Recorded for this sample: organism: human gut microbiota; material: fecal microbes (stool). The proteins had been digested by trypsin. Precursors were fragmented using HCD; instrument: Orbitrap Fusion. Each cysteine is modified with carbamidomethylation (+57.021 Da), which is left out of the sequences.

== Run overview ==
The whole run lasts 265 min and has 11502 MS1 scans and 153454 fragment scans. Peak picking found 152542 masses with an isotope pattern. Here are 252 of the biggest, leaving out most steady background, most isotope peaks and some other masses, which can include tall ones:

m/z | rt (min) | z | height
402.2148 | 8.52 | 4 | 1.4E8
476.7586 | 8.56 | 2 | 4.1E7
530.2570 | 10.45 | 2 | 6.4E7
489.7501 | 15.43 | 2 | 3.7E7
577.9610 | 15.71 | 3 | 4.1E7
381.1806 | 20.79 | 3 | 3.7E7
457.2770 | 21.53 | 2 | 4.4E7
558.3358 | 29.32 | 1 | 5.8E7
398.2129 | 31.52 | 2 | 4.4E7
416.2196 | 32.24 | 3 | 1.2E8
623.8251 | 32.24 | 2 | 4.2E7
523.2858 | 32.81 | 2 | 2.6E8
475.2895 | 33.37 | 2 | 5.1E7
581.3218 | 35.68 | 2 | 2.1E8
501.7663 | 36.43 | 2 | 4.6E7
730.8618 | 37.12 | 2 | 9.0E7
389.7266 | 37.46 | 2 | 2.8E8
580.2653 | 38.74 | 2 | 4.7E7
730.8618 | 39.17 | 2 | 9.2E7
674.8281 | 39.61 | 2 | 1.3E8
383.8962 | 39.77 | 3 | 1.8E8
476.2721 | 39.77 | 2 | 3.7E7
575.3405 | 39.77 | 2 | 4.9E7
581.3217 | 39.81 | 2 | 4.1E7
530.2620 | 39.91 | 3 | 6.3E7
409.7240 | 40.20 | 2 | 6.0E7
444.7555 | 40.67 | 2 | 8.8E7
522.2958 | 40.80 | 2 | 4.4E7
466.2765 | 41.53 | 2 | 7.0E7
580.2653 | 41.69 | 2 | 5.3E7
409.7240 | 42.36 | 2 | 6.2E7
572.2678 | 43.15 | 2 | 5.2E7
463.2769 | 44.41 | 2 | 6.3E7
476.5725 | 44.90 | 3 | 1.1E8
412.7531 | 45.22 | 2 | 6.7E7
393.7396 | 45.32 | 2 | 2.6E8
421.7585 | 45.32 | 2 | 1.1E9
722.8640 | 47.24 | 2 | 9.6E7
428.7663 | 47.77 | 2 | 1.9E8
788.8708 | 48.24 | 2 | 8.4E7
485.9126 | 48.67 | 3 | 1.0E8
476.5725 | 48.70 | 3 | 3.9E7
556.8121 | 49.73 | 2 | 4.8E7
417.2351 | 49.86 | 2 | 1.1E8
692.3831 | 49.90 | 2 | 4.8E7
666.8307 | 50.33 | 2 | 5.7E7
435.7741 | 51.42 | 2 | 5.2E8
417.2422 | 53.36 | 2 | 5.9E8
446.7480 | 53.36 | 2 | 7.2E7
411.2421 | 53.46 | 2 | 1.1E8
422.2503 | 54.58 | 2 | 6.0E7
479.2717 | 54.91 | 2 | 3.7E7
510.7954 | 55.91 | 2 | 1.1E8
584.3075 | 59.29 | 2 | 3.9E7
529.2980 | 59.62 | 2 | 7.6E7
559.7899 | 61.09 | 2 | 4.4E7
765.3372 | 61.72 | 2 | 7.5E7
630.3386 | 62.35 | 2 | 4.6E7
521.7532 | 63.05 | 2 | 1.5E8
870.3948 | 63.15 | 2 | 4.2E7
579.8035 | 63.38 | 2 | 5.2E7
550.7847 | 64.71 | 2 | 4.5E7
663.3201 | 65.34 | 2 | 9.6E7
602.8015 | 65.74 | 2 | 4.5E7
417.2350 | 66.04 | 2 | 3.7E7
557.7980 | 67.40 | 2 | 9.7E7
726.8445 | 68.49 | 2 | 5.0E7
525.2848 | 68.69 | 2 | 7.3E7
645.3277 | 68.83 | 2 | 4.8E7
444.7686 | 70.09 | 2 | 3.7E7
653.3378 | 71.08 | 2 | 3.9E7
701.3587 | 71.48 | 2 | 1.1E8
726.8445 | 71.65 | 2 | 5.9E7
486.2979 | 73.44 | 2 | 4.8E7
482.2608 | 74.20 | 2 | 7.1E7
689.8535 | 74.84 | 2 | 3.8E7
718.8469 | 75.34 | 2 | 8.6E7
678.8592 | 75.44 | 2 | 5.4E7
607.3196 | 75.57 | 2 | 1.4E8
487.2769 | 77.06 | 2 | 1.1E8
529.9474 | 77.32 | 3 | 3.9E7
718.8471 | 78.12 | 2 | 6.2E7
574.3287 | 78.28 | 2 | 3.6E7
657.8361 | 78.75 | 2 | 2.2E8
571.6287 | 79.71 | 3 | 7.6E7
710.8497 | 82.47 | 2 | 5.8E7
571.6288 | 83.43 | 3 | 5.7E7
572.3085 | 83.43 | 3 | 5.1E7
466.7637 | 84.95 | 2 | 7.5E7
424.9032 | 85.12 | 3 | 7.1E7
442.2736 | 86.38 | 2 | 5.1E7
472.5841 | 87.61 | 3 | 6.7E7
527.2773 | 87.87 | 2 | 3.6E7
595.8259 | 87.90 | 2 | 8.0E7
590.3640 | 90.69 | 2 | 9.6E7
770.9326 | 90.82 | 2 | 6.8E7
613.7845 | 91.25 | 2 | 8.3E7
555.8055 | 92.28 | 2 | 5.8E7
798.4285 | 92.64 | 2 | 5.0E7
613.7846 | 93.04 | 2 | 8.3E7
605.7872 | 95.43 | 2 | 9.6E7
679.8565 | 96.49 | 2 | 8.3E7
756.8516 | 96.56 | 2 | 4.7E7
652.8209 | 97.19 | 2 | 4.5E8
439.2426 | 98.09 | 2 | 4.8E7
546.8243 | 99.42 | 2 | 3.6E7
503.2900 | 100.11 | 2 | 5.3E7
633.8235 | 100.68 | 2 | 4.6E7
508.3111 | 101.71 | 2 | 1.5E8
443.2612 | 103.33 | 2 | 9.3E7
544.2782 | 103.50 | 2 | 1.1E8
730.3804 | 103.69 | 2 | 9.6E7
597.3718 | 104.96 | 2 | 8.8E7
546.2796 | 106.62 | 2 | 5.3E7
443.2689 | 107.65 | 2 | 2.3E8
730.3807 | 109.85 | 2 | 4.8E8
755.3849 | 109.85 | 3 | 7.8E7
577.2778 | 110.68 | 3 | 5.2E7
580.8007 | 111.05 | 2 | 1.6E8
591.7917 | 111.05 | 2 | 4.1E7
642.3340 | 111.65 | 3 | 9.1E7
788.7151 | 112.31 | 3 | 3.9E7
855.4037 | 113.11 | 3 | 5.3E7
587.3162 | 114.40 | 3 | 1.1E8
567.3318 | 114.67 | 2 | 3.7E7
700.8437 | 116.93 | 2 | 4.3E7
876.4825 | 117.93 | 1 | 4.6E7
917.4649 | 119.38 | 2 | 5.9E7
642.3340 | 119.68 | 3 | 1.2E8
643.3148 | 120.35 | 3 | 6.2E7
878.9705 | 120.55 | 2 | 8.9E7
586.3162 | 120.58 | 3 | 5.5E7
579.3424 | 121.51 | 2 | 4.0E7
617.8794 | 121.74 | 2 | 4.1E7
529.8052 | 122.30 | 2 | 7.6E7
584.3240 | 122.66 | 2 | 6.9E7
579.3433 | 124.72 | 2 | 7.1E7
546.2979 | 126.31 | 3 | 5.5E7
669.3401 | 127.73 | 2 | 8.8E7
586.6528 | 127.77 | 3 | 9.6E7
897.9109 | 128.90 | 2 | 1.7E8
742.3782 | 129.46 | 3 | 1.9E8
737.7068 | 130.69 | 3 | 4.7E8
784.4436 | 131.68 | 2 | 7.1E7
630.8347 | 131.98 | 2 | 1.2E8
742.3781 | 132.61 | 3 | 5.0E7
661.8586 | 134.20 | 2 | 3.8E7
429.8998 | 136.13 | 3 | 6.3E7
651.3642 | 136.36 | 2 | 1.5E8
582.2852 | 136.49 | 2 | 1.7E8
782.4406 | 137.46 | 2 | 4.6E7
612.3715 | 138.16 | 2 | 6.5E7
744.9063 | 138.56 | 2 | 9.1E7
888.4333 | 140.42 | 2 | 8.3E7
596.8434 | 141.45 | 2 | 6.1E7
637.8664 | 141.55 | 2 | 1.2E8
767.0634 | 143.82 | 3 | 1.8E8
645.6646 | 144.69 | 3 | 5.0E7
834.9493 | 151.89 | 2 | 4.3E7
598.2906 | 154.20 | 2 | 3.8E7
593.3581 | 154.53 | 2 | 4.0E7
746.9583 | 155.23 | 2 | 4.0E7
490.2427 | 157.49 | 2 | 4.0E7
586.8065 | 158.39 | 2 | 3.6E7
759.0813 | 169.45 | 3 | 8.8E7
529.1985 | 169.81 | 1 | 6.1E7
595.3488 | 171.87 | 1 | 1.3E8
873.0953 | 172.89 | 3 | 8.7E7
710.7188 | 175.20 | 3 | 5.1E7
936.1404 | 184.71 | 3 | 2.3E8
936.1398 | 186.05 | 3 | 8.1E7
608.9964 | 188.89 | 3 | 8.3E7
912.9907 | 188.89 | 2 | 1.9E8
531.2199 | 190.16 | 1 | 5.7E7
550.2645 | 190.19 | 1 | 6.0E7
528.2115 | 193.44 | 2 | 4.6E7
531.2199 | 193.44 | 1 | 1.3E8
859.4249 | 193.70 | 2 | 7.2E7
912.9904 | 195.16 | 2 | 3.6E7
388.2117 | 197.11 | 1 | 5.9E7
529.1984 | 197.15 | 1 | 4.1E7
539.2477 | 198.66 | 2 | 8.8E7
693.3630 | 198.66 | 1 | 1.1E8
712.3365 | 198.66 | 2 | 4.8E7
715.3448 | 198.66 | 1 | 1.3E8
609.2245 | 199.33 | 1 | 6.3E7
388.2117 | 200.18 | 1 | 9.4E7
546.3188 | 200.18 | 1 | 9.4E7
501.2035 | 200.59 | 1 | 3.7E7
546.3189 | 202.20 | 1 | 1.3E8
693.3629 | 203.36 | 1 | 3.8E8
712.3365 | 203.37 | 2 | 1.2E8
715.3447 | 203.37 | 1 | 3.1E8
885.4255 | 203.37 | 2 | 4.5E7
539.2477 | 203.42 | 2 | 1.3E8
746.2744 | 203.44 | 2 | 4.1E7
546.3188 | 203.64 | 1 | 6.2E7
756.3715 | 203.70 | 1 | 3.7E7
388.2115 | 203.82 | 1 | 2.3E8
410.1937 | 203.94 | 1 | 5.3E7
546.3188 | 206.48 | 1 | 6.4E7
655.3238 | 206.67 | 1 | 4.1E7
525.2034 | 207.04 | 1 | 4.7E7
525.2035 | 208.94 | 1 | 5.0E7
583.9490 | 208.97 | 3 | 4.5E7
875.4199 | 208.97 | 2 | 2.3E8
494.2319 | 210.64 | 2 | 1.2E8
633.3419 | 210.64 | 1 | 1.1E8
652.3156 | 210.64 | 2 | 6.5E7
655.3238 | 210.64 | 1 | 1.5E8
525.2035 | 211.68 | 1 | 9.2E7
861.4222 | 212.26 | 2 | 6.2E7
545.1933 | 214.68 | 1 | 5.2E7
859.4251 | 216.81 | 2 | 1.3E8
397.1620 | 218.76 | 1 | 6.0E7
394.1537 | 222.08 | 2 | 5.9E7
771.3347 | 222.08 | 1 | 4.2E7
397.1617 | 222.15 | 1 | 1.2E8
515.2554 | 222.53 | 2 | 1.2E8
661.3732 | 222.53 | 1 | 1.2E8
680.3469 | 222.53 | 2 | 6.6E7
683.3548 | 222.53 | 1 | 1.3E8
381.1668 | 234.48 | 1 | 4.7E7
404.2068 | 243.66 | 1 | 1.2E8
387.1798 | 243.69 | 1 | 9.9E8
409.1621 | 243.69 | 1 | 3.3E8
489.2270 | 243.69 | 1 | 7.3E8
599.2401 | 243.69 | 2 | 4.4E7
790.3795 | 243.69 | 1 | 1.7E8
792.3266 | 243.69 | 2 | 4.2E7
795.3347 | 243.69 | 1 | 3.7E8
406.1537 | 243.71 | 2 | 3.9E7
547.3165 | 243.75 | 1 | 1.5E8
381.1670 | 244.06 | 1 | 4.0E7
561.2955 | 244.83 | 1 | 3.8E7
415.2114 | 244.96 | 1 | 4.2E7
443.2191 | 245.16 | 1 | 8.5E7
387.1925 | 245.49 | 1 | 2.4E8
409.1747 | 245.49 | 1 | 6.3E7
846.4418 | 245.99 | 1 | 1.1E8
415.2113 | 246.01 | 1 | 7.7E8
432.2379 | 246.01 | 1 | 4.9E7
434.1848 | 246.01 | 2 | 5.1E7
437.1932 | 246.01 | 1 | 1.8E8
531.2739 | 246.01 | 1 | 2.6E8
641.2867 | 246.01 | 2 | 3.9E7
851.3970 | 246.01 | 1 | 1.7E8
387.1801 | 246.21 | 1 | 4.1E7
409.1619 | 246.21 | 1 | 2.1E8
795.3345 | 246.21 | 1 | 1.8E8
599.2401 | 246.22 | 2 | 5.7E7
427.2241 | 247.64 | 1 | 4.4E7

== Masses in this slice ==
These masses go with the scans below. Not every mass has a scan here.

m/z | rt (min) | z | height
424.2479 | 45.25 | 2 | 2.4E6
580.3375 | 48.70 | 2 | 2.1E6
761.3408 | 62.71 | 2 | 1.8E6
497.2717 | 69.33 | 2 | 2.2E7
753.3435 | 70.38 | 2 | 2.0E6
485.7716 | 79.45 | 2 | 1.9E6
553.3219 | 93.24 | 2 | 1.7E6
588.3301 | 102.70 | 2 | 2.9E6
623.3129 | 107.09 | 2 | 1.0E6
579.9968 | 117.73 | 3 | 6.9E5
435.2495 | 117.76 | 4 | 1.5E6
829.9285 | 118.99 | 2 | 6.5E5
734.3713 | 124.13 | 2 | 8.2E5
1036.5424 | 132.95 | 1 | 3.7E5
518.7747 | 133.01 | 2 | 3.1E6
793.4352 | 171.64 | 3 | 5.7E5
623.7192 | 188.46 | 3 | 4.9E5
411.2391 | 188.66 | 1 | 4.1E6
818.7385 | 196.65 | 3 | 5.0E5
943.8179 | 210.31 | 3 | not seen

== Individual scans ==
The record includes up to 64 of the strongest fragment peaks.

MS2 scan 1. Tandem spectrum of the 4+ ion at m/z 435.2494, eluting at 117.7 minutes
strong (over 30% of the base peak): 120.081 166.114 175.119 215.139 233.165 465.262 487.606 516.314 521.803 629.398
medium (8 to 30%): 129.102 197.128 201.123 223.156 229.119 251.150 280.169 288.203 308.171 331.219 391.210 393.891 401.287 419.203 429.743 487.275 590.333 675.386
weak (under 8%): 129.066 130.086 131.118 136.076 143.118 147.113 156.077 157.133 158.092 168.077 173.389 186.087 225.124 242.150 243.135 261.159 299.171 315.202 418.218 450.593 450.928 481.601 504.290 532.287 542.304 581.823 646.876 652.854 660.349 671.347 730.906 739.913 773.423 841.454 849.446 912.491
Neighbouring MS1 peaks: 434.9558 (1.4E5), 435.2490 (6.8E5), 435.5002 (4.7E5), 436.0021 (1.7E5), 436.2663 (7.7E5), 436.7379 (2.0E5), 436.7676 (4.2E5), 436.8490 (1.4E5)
Matches:
1. FIQGLHLAGIELDRR 0.99
Annotation: 120.08 -> imm. F, 129.07 -> int AG, 158.09 -> y1-NH3, 166.11 -> y2^2, 175.12 -> y1, 186.09 -> int QG, 201.12 -> int LD-CO, 215.14 -> int IE-CO, 223.16 -> int LH-CO, 225.12 -> int IE-H2O, 229.12 -> int LD, 233.17 -> a2, 242.15 -> int IQ, 243.14 -> int IE, 251.15 -> int LH, 261.16 -> b2, 280.17 -> y4^2, 299.17 -> int IQG, 308.17 -> int GLH, 331.22 -> y2, 393.89 -> y10^3, 429.74 -> y7^2, 450.59 -> y12^3, 450.93 -> y12^3 13C, 465.26 -> y8^2, 521.80 -> y9^2, 590.33 -> b11^2, 646.88 -> b12^2, 671.35 -> y5-NH3, 675.39 -> y12^2, 730.91 -> y13-NH3^2, 773.42 -> b14-H2O^2, 841.45 -> y7-NH3, 912.49 -> y8-NH3

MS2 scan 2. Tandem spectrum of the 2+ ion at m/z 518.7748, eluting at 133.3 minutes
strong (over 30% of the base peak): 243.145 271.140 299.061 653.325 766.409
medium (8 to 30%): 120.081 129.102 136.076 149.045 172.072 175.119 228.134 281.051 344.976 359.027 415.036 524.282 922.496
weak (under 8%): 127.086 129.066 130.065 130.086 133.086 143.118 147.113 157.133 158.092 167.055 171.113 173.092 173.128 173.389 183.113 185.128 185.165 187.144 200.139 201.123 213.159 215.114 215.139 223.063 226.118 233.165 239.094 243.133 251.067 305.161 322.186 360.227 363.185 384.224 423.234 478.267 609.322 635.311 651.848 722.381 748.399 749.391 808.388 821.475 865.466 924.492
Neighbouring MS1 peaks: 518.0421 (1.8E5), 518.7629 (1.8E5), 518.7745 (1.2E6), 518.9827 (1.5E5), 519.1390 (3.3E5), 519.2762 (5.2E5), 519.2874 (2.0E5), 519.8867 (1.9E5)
Matches:
1. [Carbamyl]-AGVLETTFR 0.85
Annotation: 120.08 -> imm. F, 158.09 -> y1-NH3, 172.07 -> b2, 175.12 -> y1, 185.17 -> int VL-CO, 213.16 -> int VL, 215.14 -> int LE-CO, 243.13 -> int LE, 243.15 -> a3, 271.14 -> b3, 305.16 -> y2-NH3, 322.19 -> y2, 384.22 -> b4, 423.23 -> y3, 524.28 -> y4, 635.31 -> y5-H2O, 653.33 -> y5, 748.40 -> y6-H2O, 766.41 -> y6, 922.50 -> y8

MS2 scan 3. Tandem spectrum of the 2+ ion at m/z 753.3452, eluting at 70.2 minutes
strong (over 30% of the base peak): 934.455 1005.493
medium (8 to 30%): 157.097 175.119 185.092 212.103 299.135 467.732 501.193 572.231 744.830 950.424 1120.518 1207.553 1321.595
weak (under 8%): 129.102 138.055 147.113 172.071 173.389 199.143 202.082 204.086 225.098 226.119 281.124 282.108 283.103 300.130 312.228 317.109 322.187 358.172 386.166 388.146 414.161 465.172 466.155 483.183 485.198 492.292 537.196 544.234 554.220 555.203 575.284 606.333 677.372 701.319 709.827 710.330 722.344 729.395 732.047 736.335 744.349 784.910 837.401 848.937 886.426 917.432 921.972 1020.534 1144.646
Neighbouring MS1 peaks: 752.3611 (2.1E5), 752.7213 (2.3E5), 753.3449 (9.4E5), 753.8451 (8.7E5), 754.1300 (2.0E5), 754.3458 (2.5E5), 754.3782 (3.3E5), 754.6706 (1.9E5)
Matches:
1. SPNSDAPCANGIFR 0.99
Annotation: 157.10 -> a2, 172.07 -> int NG, 175.12 -> y1, 185.09 -> b2, 202.08 -> int NS, 212.10 -> int PN, 281.12 -> b3-H2O, 282.11 -> b3-NH3, 299.14 -> b3, 317.11 -> int NSD, 322.19 -> y2, 358.17 -> a4, 386.17 -> b4, 388.15 -> int NSDA, 414.16 -> int PNSD, 467.73 -> y8^2, 483.18 -> b5-H2O, 485.20 -> int PNSDA, 492.29 -> y4, 501.19 -> b5, 544.23 -> a6, 554.22 -> b6-H2O, 555.20 -> b6-NH3, 572.23 -> b6, 606.33 -> y5, 677.37 -> y6, 701.32 -> y13-NH3^2, 709.83 -> y13^2, 744.83 -> prec-NH3^2, 837.40 -> y7, 917.43 -> y8-NH3, 934.46 -> y8, 1005.49 -> y9, 1120.52 -> y10, 1207.55 -> y11, 1321.60 -> y12

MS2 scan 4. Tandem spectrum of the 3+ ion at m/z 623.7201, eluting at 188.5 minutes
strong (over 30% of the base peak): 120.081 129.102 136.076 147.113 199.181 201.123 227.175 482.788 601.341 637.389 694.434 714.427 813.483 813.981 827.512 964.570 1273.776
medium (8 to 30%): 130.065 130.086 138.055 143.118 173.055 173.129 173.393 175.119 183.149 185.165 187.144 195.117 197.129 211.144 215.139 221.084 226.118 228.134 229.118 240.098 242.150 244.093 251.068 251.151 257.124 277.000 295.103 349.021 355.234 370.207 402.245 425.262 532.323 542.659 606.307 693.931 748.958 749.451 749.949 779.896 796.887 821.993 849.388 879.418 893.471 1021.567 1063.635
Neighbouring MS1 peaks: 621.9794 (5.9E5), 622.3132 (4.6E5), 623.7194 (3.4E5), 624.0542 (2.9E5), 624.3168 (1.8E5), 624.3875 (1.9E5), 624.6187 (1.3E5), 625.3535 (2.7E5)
Matches:
1. LLQQLPLVHLLAQNIR 0.99
Annotation: 175.12 -> y1, 199.18 -> a2, 227.18 -> b2, 355.23 -> b3, 370.21 -> int LQQ, 402.25 -> y3, 482.79 -> y8^2, 532.32 -> y9^2, 601.34 -> y5, 637.39 -> y11^2, 693.93 -> y12^2, 714.43 -> y6, 749.45 -> y13-NH3^2, 749.95 -> y13-NH3^2 13C, 813.48 -> y14-NH3^2, 813.98 -> y14-NH3^2 13C, 821.99 -> y14^2, 827.51 -> y7, 964.57 -> y8, 1063.64 -> y9, 1273.78 -> y11

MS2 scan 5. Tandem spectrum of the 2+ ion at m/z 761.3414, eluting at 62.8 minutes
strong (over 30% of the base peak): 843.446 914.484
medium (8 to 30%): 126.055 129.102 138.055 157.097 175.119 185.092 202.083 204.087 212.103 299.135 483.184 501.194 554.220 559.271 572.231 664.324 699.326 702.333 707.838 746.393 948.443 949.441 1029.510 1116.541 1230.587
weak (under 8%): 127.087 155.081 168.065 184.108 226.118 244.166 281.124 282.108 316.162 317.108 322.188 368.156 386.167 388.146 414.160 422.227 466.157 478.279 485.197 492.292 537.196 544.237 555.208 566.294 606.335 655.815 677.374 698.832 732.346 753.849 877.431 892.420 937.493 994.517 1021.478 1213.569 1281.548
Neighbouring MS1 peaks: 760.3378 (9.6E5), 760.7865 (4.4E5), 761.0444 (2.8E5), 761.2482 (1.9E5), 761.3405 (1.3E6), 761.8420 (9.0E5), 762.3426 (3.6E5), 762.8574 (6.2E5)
Relative to scan 3, this peptide measures about 15.99 Da heavier. The peaks in common include scan 3's b4, b5, b6, y1, y2, y4, y5 and y6. Shifted by that mass: that scan's y9 to 1021.48.
Matches:
1. SPNSDAP[Oxidation]CANGIFR 0.90
Annotation: 157.10 -> a2, 175.12 -> y1, 185.09 -> b2, 281.12 -> b3-H2O, 282.11 -> b3-NH3, 299.14 -> b3, 317.11 -> int NSD, 322.19 -> y2, 368.16 -> b4-H2O, 386.17 -> b4, 388.15 -> int NSDA, 414.16 -> int PNSD, 483.18 -> b5-H2O, 485.20 -> int PNSDA, 492.29 -> y4, 501.19 -> b5, 544.24 -> a6, 554.22 -> b6-H2O, 555.21 -> b6-NH3, 572.23 -> b6, 606.34 -> y5, 677.37 -> y6, 1021.48 -> y9

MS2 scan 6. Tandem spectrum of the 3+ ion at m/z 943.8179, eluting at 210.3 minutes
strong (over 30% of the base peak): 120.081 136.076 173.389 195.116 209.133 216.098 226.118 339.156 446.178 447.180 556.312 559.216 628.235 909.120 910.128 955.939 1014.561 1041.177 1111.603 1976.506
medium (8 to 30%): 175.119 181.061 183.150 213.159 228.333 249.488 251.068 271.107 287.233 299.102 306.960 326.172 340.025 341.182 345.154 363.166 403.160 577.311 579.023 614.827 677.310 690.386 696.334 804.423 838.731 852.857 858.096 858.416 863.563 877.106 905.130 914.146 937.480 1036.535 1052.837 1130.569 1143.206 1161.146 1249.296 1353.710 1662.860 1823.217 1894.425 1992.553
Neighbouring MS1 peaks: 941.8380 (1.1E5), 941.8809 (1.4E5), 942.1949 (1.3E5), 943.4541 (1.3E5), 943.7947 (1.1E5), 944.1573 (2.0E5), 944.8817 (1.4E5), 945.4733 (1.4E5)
Matches: no reliable match

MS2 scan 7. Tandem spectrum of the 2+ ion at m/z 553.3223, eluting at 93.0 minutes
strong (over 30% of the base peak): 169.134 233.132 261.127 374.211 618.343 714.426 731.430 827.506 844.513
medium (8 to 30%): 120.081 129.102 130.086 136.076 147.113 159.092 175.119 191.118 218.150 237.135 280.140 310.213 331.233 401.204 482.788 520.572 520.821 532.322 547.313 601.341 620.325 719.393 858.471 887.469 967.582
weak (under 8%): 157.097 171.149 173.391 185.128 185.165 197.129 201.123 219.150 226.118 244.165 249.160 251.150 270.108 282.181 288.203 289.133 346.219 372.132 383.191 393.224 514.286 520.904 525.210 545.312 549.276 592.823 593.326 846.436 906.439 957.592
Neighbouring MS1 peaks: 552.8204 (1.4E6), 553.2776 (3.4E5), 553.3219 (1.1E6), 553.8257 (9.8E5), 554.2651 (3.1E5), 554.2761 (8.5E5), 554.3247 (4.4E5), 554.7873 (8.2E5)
Matches:
1. M[Oxidation]LLEIGTLAK via the M+1 peak 0.90
2. M[Oxidation]LLIEGTLAK via the M+1 peak 0.10
The peaks leave doubt about the order of one residue pair.
Annotation for the first candidate: 129.10 -> y1-H2O, 130.09 -> y1-NH3, 147.11 -> y1, 197.13 -> b2-CH4SO, 201.12 -> y2-NH3, 218.15 -> y2, 233.13 -> a2, 261.13 -> b2, 310.21 -> b3-CH4SO, 331.23 -> y3, 346.22 -> a3, 374.21 -> b3, 401.20 -> int EIGT, 520.82 -> prec-CH4SO^2, 731.43 -> y7, 844.51 -> y8, 957.59 -> y9

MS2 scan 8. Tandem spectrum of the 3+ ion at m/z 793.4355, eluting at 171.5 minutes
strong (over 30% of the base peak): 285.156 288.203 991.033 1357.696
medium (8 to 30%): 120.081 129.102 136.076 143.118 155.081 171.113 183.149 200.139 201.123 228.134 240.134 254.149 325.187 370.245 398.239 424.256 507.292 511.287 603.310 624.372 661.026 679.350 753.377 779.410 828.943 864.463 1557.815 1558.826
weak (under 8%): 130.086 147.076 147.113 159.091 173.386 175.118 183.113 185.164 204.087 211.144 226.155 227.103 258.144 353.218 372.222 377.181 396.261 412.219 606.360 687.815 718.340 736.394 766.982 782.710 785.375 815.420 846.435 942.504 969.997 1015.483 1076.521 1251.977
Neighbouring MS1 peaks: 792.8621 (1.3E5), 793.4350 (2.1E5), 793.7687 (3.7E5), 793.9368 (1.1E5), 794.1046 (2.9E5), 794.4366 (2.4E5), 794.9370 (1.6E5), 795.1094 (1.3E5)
Matches:
1. GINLPGVAVSLPALTEKDEADLR 0.99
Annotation: 143.12 -> a2, 155.08 -> int PG, 171.11 -> b2, 175.12 -> y1, 183.11 -> int SL-H2O, 183.15 -> int LP-CO, 200.14 -> int IN-CO, 201.12 -> int SL, 211.14 -> int LP, 228.13 -> int IN, 240.13 -> int EK-H2O, 254.15 -> int PGV, 258.14 -> int EK, 285.16 -> b3, 288.20 -> y2, 325.19 -> int NLP, 370.25 -> a4, 398.24 -> b4, 424.26 -> int PGVAV, 511.29 -> int PGVAVS, 603.31 -> y5, 679.35 -> y12^2, 718.34 -> y6, 779.41 -> y14^2, 828.94 -> y15^2, 846.44 -> y7, 864.46 -> y16^2, 942.50 -> y18^2, 991.03 -> y19^2, 1076.52 -> y9, 1357.70 -> y12, 1557.82 -> y14, 1558.83 -> y14 13C

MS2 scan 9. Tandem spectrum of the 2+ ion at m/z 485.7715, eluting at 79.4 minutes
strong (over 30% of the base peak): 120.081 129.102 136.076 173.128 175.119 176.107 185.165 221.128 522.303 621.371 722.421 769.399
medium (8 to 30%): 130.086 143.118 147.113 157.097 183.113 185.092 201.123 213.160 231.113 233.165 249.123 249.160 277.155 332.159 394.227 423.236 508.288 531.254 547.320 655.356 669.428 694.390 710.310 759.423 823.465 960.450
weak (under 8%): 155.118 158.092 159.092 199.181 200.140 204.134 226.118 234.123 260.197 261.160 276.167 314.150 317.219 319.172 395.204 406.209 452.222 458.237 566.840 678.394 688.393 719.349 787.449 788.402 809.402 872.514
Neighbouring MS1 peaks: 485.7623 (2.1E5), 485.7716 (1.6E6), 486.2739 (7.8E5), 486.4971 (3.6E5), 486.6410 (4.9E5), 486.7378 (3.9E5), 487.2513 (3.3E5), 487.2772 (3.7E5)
Matches:
1. FTTVVFTR 0.99
Annotation: 120.08 -> imm. F, 158.09 -> y1-NH3, 173.13 -> int TV-CO, 175.12 -> y1, 183.11 -> int TV-H2O, 201.12 -> int TV, 221.13 -> a2, 231.11 -> b2-H2O, 249.12 -> b2, 276.17 -> y2, 332.16 -> b3-H2O, 406.21 -> y3-NH3, 423.24 -> y3, 522.30 -> y4, 621.37 -> y5, 722.42 -> y6, 823.47 -> y7

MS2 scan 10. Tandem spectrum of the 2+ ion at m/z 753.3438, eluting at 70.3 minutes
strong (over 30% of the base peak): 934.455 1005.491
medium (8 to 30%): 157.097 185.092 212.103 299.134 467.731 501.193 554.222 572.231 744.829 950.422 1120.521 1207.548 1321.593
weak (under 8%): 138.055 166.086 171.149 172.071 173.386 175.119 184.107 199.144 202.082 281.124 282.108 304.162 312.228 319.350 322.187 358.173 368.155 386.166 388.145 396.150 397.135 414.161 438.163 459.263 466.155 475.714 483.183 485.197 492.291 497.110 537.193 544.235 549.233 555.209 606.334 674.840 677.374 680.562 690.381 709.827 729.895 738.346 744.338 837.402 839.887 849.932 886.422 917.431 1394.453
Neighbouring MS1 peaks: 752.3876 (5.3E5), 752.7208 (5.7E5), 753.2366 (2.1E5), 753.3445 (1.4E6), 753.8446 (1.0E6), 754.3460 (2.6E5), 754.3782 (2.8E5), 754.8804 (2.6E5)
Same precursor as scan 3 and at about the same time. Shared peaks include that scan's y7, y8, y8^2, y9, y10, y11, y12 and y13^2.
Matches:
1. SPNSDAPCANGIFR 0.99
Annotation: 157.10 -> a2, 172.07 -> int NG, 175.12 -> y1, 184.11 -> int PN-CO, 185.09 -> b2, 202.08 -> int NS, 212.10 -> int PN, 281.12 -> b3-H2O, 282.11 -> b3-NH3, 299.13 -> b3, 322.19 -> y2, 358.17 -> a4, 368.16 -> b4-H2O, 386.17 -> b4, 388.15 -> int NSDA, 414.16 -> int PNSD, 467.73 -> y8^2, 483.18 -> b5-H2O, 485.20 -> int PNSDA, 492.29 -> y4, 501.19 -> b5, 544.24 -> a6, 554.22 -> b6-H2O, 555.21 -> b6-NH3, 572.23 -> b6, 606.33 -> y5, 677.37 -> y6, 709.83 -> y13^2, 744.34 -> prec-H2O^2, 744.83 -> prec-NH3^2, 837.40 -> y7, 917.43 -> y8-NH3, 934.46 -> y8, 1005.49 -> y9, 1120.52 -> y10, 1207.55 -> y11, 1321.59 -> y12

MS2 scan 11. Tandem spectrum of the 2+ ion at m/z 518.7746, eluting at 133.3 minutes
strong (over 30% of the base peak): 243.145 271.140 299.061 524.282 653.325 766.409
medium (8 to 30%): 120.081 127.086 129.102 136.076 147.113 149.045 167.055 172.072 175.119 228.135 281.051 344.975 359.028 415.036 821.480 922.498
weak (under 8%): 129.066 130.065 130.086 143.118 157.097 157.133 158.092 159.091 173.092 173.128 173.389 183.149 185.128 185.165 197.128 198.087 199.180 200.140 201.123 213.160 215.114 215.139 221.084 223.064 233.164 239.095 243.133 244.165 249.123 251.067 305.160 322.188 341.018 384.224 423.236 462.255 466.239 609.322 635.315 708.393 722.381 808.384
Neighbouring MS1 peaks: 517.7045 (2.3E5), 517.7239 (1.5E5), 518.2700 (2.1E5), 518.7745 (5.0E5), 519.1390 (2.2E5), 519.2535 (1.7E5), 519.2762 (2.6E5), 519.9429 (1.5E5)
The same precursor as scan 2 and at about the same time. The peaks in common include scan 2's b4, y1, y2, y3, y4, y5, y6 and y8.
Matches:
1. [Carbamyl]-AGVLETTFR 0.85
Annotation: 120.08 -> imm. F, 129.10 -> int GV-CO, 157.10 -> int GV, 158.09 -> y1-NH3, 172.07 -> b2, 175.12 -> y1, 185.17 -> int VL-CO, 213.16 -> int VL, 215.14 -> int LE-CO, 243.13 -> int LE, 243.15 -> a3, 249.12 -> int TF, 271.14 -> b3, 305.16 -> y2-NH3, 322.19 -> y2, 384.22 -> b4, 423.24 -> y3, 524.28 -> y4, 635.32 -> y5-H2O, 653.33 -> y5, 766.41 -> y6, 922.50 -> y8

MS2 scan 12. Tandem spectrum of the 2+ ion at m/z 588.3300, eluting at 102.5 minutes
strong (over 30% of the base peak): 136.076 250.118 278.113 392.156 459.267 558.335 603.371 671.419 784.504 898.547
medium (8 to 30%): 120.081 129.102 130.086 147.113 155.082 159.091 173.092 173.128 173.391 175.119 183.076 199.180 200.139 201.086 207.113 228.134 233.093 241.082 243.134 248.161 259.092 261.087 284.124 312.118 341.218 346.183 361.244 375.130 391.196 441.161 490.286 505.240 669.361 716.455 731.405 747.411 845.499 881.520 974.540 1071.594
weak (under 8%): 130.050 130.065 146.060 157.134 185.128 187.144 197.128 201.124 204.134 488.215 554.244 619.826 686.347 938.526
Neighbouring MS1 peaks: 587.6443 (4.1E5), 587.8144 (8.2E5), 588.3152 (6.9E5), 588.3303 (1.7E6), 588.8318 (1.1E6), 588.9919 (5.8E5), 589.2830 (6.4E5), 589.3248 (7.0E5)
Matches:
1. NYNLIVIGNR 0.99
Annotation: 136.08 -> imm. Y, 175.12 -> y1, 200.14 -> int NL-CO, 228.13 -> int NL, 250.12 -> a2, 261.09 -> b2-NH3, 278.11 -> b2, 341.22 -> int NLI, 346.18 -> y3, 375.13 -> b3-NH3, 391.20 -> int YNL, 392.16 -> b3, 459.27 -> y4, 488.22 -> b4-NH3, 505.24 -> b4, 558.34 -> y5, 671.42 -> y6, 784.50 -> y7, 881.52 -> y8-NH3, 898.55 -> y8

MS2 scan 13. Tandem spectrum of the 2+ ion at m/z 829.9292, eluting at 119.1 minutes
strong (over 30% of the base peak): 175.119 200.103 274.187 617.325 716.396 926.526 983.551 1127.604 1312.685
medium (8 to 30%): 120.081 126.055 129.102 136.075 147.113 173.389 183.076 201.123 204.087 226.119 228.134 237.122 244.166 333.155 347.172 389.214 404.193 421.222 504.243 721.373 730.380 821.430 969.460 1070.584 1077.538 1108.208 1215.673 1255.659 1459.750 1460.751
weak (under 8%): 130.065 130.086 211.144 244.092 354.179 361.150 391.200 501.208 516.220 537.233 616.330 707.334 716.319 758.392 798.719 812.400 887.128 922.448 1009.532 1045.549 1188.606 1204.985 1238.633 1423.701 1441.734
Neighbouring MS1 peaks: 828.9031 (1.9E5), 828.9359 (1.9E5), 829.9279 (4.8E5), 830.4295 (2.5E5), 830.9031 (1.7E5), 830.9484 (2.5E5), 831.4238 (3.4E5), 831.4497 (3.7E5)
Matches:
1. AQFGQGSGPIVLDDVR 0.99
Annotation: 120.08 -> imm. F, 175.12 -> y1, 183.08 -> b2-NH3, 200.10 -> b2, 211.14 -> int PI, 274.19 -> y2, 333.16 -> int QFG, 347.17 -> b3, 389.21 -> y3, 404.19 -> b4, 504.24 -> y4, 617.33 -> y5, 716.40 -> y6, 721.37 -> y14-H2O^2, 730.38 -> y14^2, 926.53 -> y8, 983.55 -> y9, 1070.58 -> y10, 1127.60 -> y11, 1238.63 -> y12-NH3, 1255.66 -> y12, 1312.69 -> y13, 1441.73 -> y14-H2O, 1459.75 -> y14, 1460.75 -> y14 13C

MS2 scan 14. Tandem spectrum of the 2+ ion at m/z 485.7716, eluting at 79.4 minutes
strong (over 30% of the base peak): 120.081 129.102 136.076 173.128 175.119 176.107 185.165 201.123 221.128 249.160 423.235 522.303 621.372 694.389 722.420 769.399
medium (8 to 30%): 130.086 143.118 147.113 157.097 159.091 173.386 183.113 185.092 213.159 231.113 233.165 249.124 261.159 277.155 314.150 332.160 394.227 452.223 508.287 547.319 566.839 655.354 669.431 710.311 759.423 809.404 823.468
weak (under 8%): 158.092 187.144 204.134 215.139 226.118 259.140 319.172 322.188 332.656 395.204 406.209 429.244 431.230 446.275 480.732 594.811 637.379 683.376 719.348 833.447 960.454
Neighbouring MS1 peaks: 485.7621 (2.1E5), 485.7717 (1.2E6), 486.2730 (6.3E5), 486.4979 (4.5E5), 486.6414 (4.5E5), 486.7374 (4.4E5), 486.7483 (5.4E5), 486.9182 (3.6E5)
Same precursor as scan 9 and at about the same time. The peaks in common include that scan's b2, y1, y3, y4, y5, y6 and y7.
Matches:
1. FTTVVFTR 0.99
Annotation: 120.08 -> imm. F, 158.09 -> y1-NH3, 175.12 -> y1, 221.13 -> a2, 231.11 -> b2-H2O, 249.12 -> b2, 259.14 -> y2-NH3, 332.16 -> b3-H2O, 406.21 -> y3-NH3, 423.24 -> y3, 431.23 -> b4-H2O, 522.30 -> y4, 621.37 -> y5, 722.42 -> y6, 823.47 -> y7

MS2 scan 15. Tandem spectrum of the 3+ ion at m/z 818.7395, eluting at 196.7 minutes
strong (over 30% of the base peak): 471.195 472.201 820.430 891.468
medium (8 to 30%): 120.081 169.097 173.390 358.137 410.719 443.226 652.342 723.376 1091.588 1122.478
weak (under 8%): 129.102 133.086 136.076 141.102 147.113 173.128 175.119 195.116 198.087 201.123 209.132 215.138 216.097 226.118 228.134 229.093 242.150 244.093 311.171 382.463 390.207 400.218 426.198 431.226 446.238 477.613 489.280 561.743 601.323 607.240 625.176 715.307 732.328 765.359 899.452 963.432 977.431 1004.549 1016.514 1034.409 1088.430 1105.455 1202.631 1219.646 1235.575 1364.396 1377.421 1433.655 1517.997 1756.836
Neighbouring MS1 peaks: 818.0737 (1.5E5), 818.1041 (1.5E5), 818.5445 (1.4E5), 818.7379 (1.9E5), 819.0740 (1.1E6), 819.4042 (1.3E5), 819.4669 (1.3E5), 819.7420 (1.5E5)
Matches:
1. GGNEINFGDFAIQSLAPAYVTNR 0.99
Annotation: 120.08 -> imm. F, 136.08 -> imm. Y, 141.10 -> int AP-CO, 169.10 -> int AP, 173.13 -> int SL-CO, 175.12 -> y1, 198.09 -> int QS-H2O, 201.12 -> int SL, 216.10 -> int QS, 228.13 -> int IN, 229.09 -> b3, 242.15 -> int IQ, 244.09 -> int NE, 358.14 -> b4, 390.21 -> y3, 400.22 -> int AIQS, 410.72 -> y7^2, 431.23 -> int PAYV, 446.24 -> y8^2, 489.28 -> y4, 601.32 -> y11-H2O^2, 652.34 -> y5, 715.31 -> b7-NH3, 723.38 -> y6, 732.33 -> b7, 820.43 -> y7, 891.47 -> y8, 1004.55 -> y9, 1034.41 -> b10-NH3, 1091.59 -> y10, 1105.46 -> b11-NH3, 1122.48 -> b11, 1202.63 -> y11-NH3, 1219.65 -> y11, 1235.58 -> b12, 1433.66 -> b14-NH3

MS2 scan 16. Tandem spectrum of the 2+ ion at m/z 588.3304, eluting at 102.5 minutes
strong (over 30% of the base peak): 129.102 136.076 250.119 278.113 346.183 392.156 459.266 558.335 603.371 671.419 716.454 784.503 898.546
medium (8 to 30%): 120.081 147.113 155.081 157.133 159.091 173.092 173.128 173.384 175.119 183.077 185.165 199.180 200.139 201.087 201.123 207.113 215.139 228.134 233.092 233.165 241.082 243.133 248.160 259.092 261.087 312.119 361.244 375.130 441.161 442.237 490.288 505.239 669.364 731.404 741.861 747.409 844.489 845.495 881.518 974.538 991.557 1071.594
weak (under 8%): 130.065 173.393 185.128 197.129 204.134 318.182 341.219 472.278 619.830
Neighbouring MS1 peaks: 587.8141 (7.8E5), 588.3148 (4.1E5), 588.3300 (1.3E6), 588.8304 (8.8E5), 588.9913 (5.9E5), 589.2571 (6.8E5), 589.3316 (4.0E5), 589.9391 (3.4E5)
The same precursor as scan 12 and at about the same time. Shared peaks include that scan's b4, y1, y3, y4, y5, y6, y7 and y8.
Matches:
1. NYNLIVIGNR 0.99
Annotation: 136.08 -> imm. Y, 175.12 -> y1, 200.14 -> int NL-CO, 228.13 -> int NL, 250.12 -> a2, 261.09 -> b2-NH3, 278.11 -> b2, 341.22 -> int NLI, 346.18 -> y3, 375.13 -> b3-NH3, 392.16 -> b3, 442.24 -> y4-NH3, 459.27 -> y4, 505.24 -> b4, 558.34 -> y5, 671.42 -> y6, 784.50 -> y7, 881.52 -> y8-NH3, 898.55 -> y8

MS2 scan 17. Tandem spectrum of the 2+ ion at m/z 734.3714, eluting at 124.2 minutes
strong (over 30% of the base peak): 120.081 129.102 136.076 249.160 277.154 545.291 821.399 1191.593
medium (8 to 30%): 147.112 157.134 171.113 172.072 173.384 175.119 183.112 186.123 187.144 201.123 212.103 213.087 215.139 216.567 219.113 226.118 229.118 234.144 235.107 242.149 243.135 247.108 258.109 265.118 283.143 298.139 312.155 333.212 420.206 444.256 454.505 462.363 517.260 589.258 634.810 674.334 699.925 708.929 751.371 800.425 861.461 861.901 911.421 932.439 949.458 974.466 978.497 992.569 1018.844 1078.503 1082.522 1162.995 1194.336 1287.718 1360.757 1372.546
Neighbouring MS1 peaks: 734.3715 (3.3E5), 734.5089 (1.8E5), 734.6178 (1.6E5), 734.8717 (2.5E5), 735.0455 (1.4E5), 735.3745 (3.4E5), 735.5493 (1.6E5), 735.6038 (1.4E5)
Matches:
1. IYIEQFEPDVSK 0.99
Annotation: 120.08 -> imm. F, 129.10 -> y1-H2O, 136.08 -> imm. Y, 147.11 -> y1, 213.09 -> int PD, 215.14 -> int IE-CO, 234.14 -> y2, 243.14 -> int IE, 249.16 -> a2, 258.11 -> int EQ, 277.15 -> b2, 312.16 -> int PDV, 333.21 -> y3, 545.29 -> y5, 674.33 -> y6, 821.40 -> y7, 932.44 -> y8-NH3, 949.46 -> y8, 1078.50 -> y9, 1191.59 -> y10

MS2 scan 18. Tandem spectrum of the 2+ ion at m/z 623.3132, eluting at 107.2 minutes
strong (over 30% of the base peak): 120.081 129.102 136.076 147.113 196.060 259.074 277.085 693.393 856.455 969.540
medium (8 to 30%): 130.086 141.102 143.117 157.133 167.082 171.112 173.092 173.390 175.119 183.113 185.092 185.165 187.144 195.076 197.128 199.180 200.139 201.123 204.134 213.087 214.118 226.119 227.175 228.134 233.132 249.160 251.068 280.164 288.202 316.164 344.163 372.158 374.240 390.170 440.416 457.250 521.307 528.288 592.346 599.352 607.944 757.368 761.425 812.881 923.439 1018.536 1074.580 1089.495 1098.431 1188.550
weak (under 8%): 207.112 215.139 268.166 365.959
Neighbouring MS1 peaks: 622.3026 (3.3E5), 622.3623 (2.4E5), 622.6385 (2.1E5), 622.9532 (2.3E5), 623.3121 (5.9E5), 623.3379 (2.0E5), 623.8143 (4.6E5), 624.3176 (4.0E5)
Matches:
1. EM[Oxidation]IYTAFNIK 0.99
Annotation: 120.08 -> imm. F, 129.10 -> y1-H2O, 130.09 -> y1-NH3, 136.08 -> imm. Y, 147.11 -> y1, 173.09 -> int TA, 200.14 -> int NI-CO, 213.09 -> b2-CH4SO, 228.13 -> int NI, 259.07 -> b2-H2O, 277.09 -> b2, 372.16 -> b3-H2O, 374.24 -> y3, 390.17 -> b3, 521.31 -> y4, 592.35 -> y5, 693.39 -> y6, 856.46 -> y7, 969.54 -> y8

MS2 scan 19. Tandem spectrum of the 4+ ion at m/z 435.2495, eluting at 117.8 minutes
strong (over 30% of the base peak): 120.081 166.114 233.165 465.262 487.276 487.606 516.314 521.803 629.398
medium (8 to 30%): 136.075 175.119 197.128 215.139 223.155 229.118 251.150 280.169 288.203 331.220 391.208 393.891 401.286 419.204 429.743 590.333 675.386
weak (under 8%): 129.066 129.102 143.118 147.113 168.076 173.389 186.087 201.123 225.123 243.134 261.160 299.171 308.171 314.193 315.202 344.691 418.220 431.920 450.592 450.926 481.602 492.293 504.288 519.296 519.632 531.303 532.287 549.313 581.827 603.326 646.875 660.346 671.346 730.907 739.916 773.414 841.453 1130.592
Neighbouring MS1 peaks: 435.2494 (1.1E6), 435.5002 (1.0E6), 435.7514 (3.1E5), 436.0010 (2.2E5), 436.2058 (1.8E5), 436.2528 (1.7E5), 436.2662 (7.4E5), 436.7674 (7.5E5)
The same precursor as scan 1 and at about the same time. Shared peaks include that scan's y2^2, y4^2, y7^2, y8^2, y9^2, y10^3, y12^2 and y12^3.
Matches:
1. FIQGLHLAGIELDRR 0.99
Annotation: 120.08 -> imm. F, 129.07 -> int AG, 166.11 -> y2^2, 175.12 -> y1, 186.09 -> int QG, 201.12 -> int LD-CO, 215.14 -> int IE-CO, 223.16 -> int LH-CO, 225.12 -> int IE-H2O, 229.12 -> int LD, 233.17 -> a2, 243.13 -> int IE, 251.15 -> int LH, 261.16 -> b2, 280.17 -> y4^2, 299.17 -> int IQG, 308.17 -> int GLH, 314.19 -> y2-NH3, 331.22 -> y2, 344.69 -> y5^2, 393.89 -> y10^3, 429.74 -> y7^2, 450.59 -> y12^3, 450.93 -> y12^3 13C, 465.26 -> y8^2, 521.80 -> y9^2, 590.33 -> b11^2, 646.88 -> b12^2, 671.35 -> y5-NH3, 675.39 -> y12^2, 730.91 -> y13-NH3^2, 841.45 -> y7-NH3

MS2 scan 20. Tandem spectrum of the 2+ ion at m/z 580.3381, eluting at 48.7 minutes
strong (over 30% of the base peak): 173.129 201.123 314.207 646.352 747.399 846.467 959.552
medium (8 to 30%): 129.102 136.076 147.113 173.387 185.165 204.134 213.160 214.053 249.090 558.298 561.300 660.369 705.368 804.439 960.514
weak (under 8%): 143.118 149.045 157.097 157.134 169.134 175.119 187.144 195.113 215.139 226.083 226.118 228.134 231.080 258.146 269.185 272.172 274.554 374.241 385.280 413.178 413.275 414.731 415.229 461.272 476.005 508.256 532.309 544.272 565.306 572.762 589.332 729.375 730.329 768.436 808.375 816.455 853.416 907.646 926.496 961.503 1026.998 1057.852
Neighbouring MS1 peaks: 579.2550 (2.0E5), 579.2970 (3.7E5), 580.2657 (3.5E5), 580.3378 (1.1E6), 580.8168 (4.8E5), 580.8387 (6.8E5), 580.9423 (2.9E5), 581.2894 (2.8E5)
Matches:
1. TVIVTGGASGIGK 0.99
Annotation: 129.10 -> y1-H2O, 147.11 -> y1, 173.13 -> a2, 185.17 -> int VI-CO, 201.12 -> b2, 204.13 -> y2, 213.16 -> int VI, 228.13 -> int GIG, 258.15 -> y6-NH3^2, 314.21 -> b3, 374.24 -> y4, 385.28 -> a4, 413.28 -> b4, 414.73 -> y10-H2O^2, 461.27 -> y5, 532.31 -> y6, 589.33 -> y7, 646.35 -> y8, 747.40 -> y9, 846.47 -> y10, 959.55 -> y11

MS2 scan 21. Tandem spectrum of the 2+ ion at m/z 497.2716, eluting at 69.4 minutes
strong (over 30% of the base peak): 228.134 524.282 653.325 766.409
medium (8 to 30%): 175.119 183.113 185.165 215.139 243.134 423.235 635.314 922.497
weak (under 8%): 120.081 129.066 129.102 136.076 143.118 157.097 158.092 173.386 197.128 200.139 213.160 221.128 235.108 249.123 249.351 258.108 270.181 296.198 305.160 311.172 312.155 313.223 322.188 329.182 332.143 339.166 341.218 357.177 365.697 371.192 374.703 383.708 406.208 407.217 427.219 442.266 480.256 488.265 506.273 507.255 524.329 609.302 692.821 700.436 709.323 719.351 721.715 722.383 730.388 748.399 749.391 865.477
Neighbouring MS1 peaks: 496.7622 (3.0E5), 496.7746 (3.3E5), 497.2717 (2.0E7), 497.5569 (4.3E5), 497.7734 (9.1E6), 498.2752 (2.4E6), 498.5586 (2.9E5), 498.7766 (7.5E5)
Against scan 11, the neutral mass is about 43.01 Da lighter. Recurring here: scan 11's y1, y2, y3, y4, y5, y6 and y8. Shifted by that mass: that scan's b2 to 129.07, b3 to 228.13, b4 to 341.22.
Matches:
1. AGVLETTFR 0.99
Annotation: 120.08 -> imm. F, 129.07 -> b2, 129.10 -> int GV-CO, 157.10 -> int GV, 158.09 -> y1-NH3, 175.12 -> y1, 185.17 -> int VL-CO, 200.14 -> a3, 213.16 -> int VL, 215.14 -> int LE-CO, 221.13 -> int TF-CO, 228.13 -> b3, 243.13 -> int LE, 249.12 -> int TF, 270.18 -> int GVL, 305.16 -> y2-NH3, 313.22 -> a4, 322.19 -> y2, 332.14 -> int ETT, 341.22 -> b4, 374.70 -> y6-H2O^2, 383.71 -> y6^2, 406.21 -> y3-NH3, 423.24 -> y3, 488.27 -> prec-H2O^2, 506.27 -> y4-H2O, 507.26 -> y4-NH3, 524.28 -> y4, 635.31 -> y5-H2O, 653.33 -> y5, 748.40 -> y6-H2O, 766.41 -> y6, 865.48 -> y7, 922.50 -> y8

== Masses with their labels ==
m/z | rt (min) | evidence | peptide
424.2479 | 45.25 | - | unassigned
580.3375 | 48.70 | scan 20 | TVIVTGGASGIGK
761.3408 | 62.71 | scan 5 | SPNSDAP[Oxidation]CANGIFR
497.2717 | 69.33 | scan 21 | AGVLETTFR
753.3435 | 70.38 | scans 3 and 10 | SPNSDAPCANGIFR
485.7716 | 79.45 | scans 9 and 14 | FTTVVFTR
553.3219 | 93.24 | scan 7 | M[Oxidation]LLEIGTLAK via the M+1 peak
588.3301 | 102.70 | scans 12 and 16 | NYNLIVIGNR
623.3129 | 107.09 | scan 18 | EM[Oxidation]IYTAFNIK
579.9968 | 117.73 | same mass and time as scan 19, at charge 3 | FIQGLHLAGIELDRR
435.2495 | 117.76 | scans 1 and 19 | FIQGLHLAGIELDRR
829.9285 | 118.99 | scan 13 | AQFGQGSGPIVLDDVR
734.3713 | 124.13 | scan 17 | IYIEQFEPDVSK
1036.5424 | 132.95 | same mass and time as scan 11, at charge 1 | [Carbamyl]-AGVLETTFR
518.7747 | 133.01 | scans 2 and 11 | [Carbamyl]-AGVLETTFR
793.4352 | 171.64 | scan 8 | GINLPGVAVSLPALTEKDEADLR
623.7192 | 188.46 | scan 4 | LLQQLPLVHLLAQNIR
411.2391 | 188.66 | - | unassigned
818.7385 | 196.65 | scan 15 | GGNEINFGDFAIQSLAPAYVTNR
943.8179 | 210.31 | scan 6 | unassigned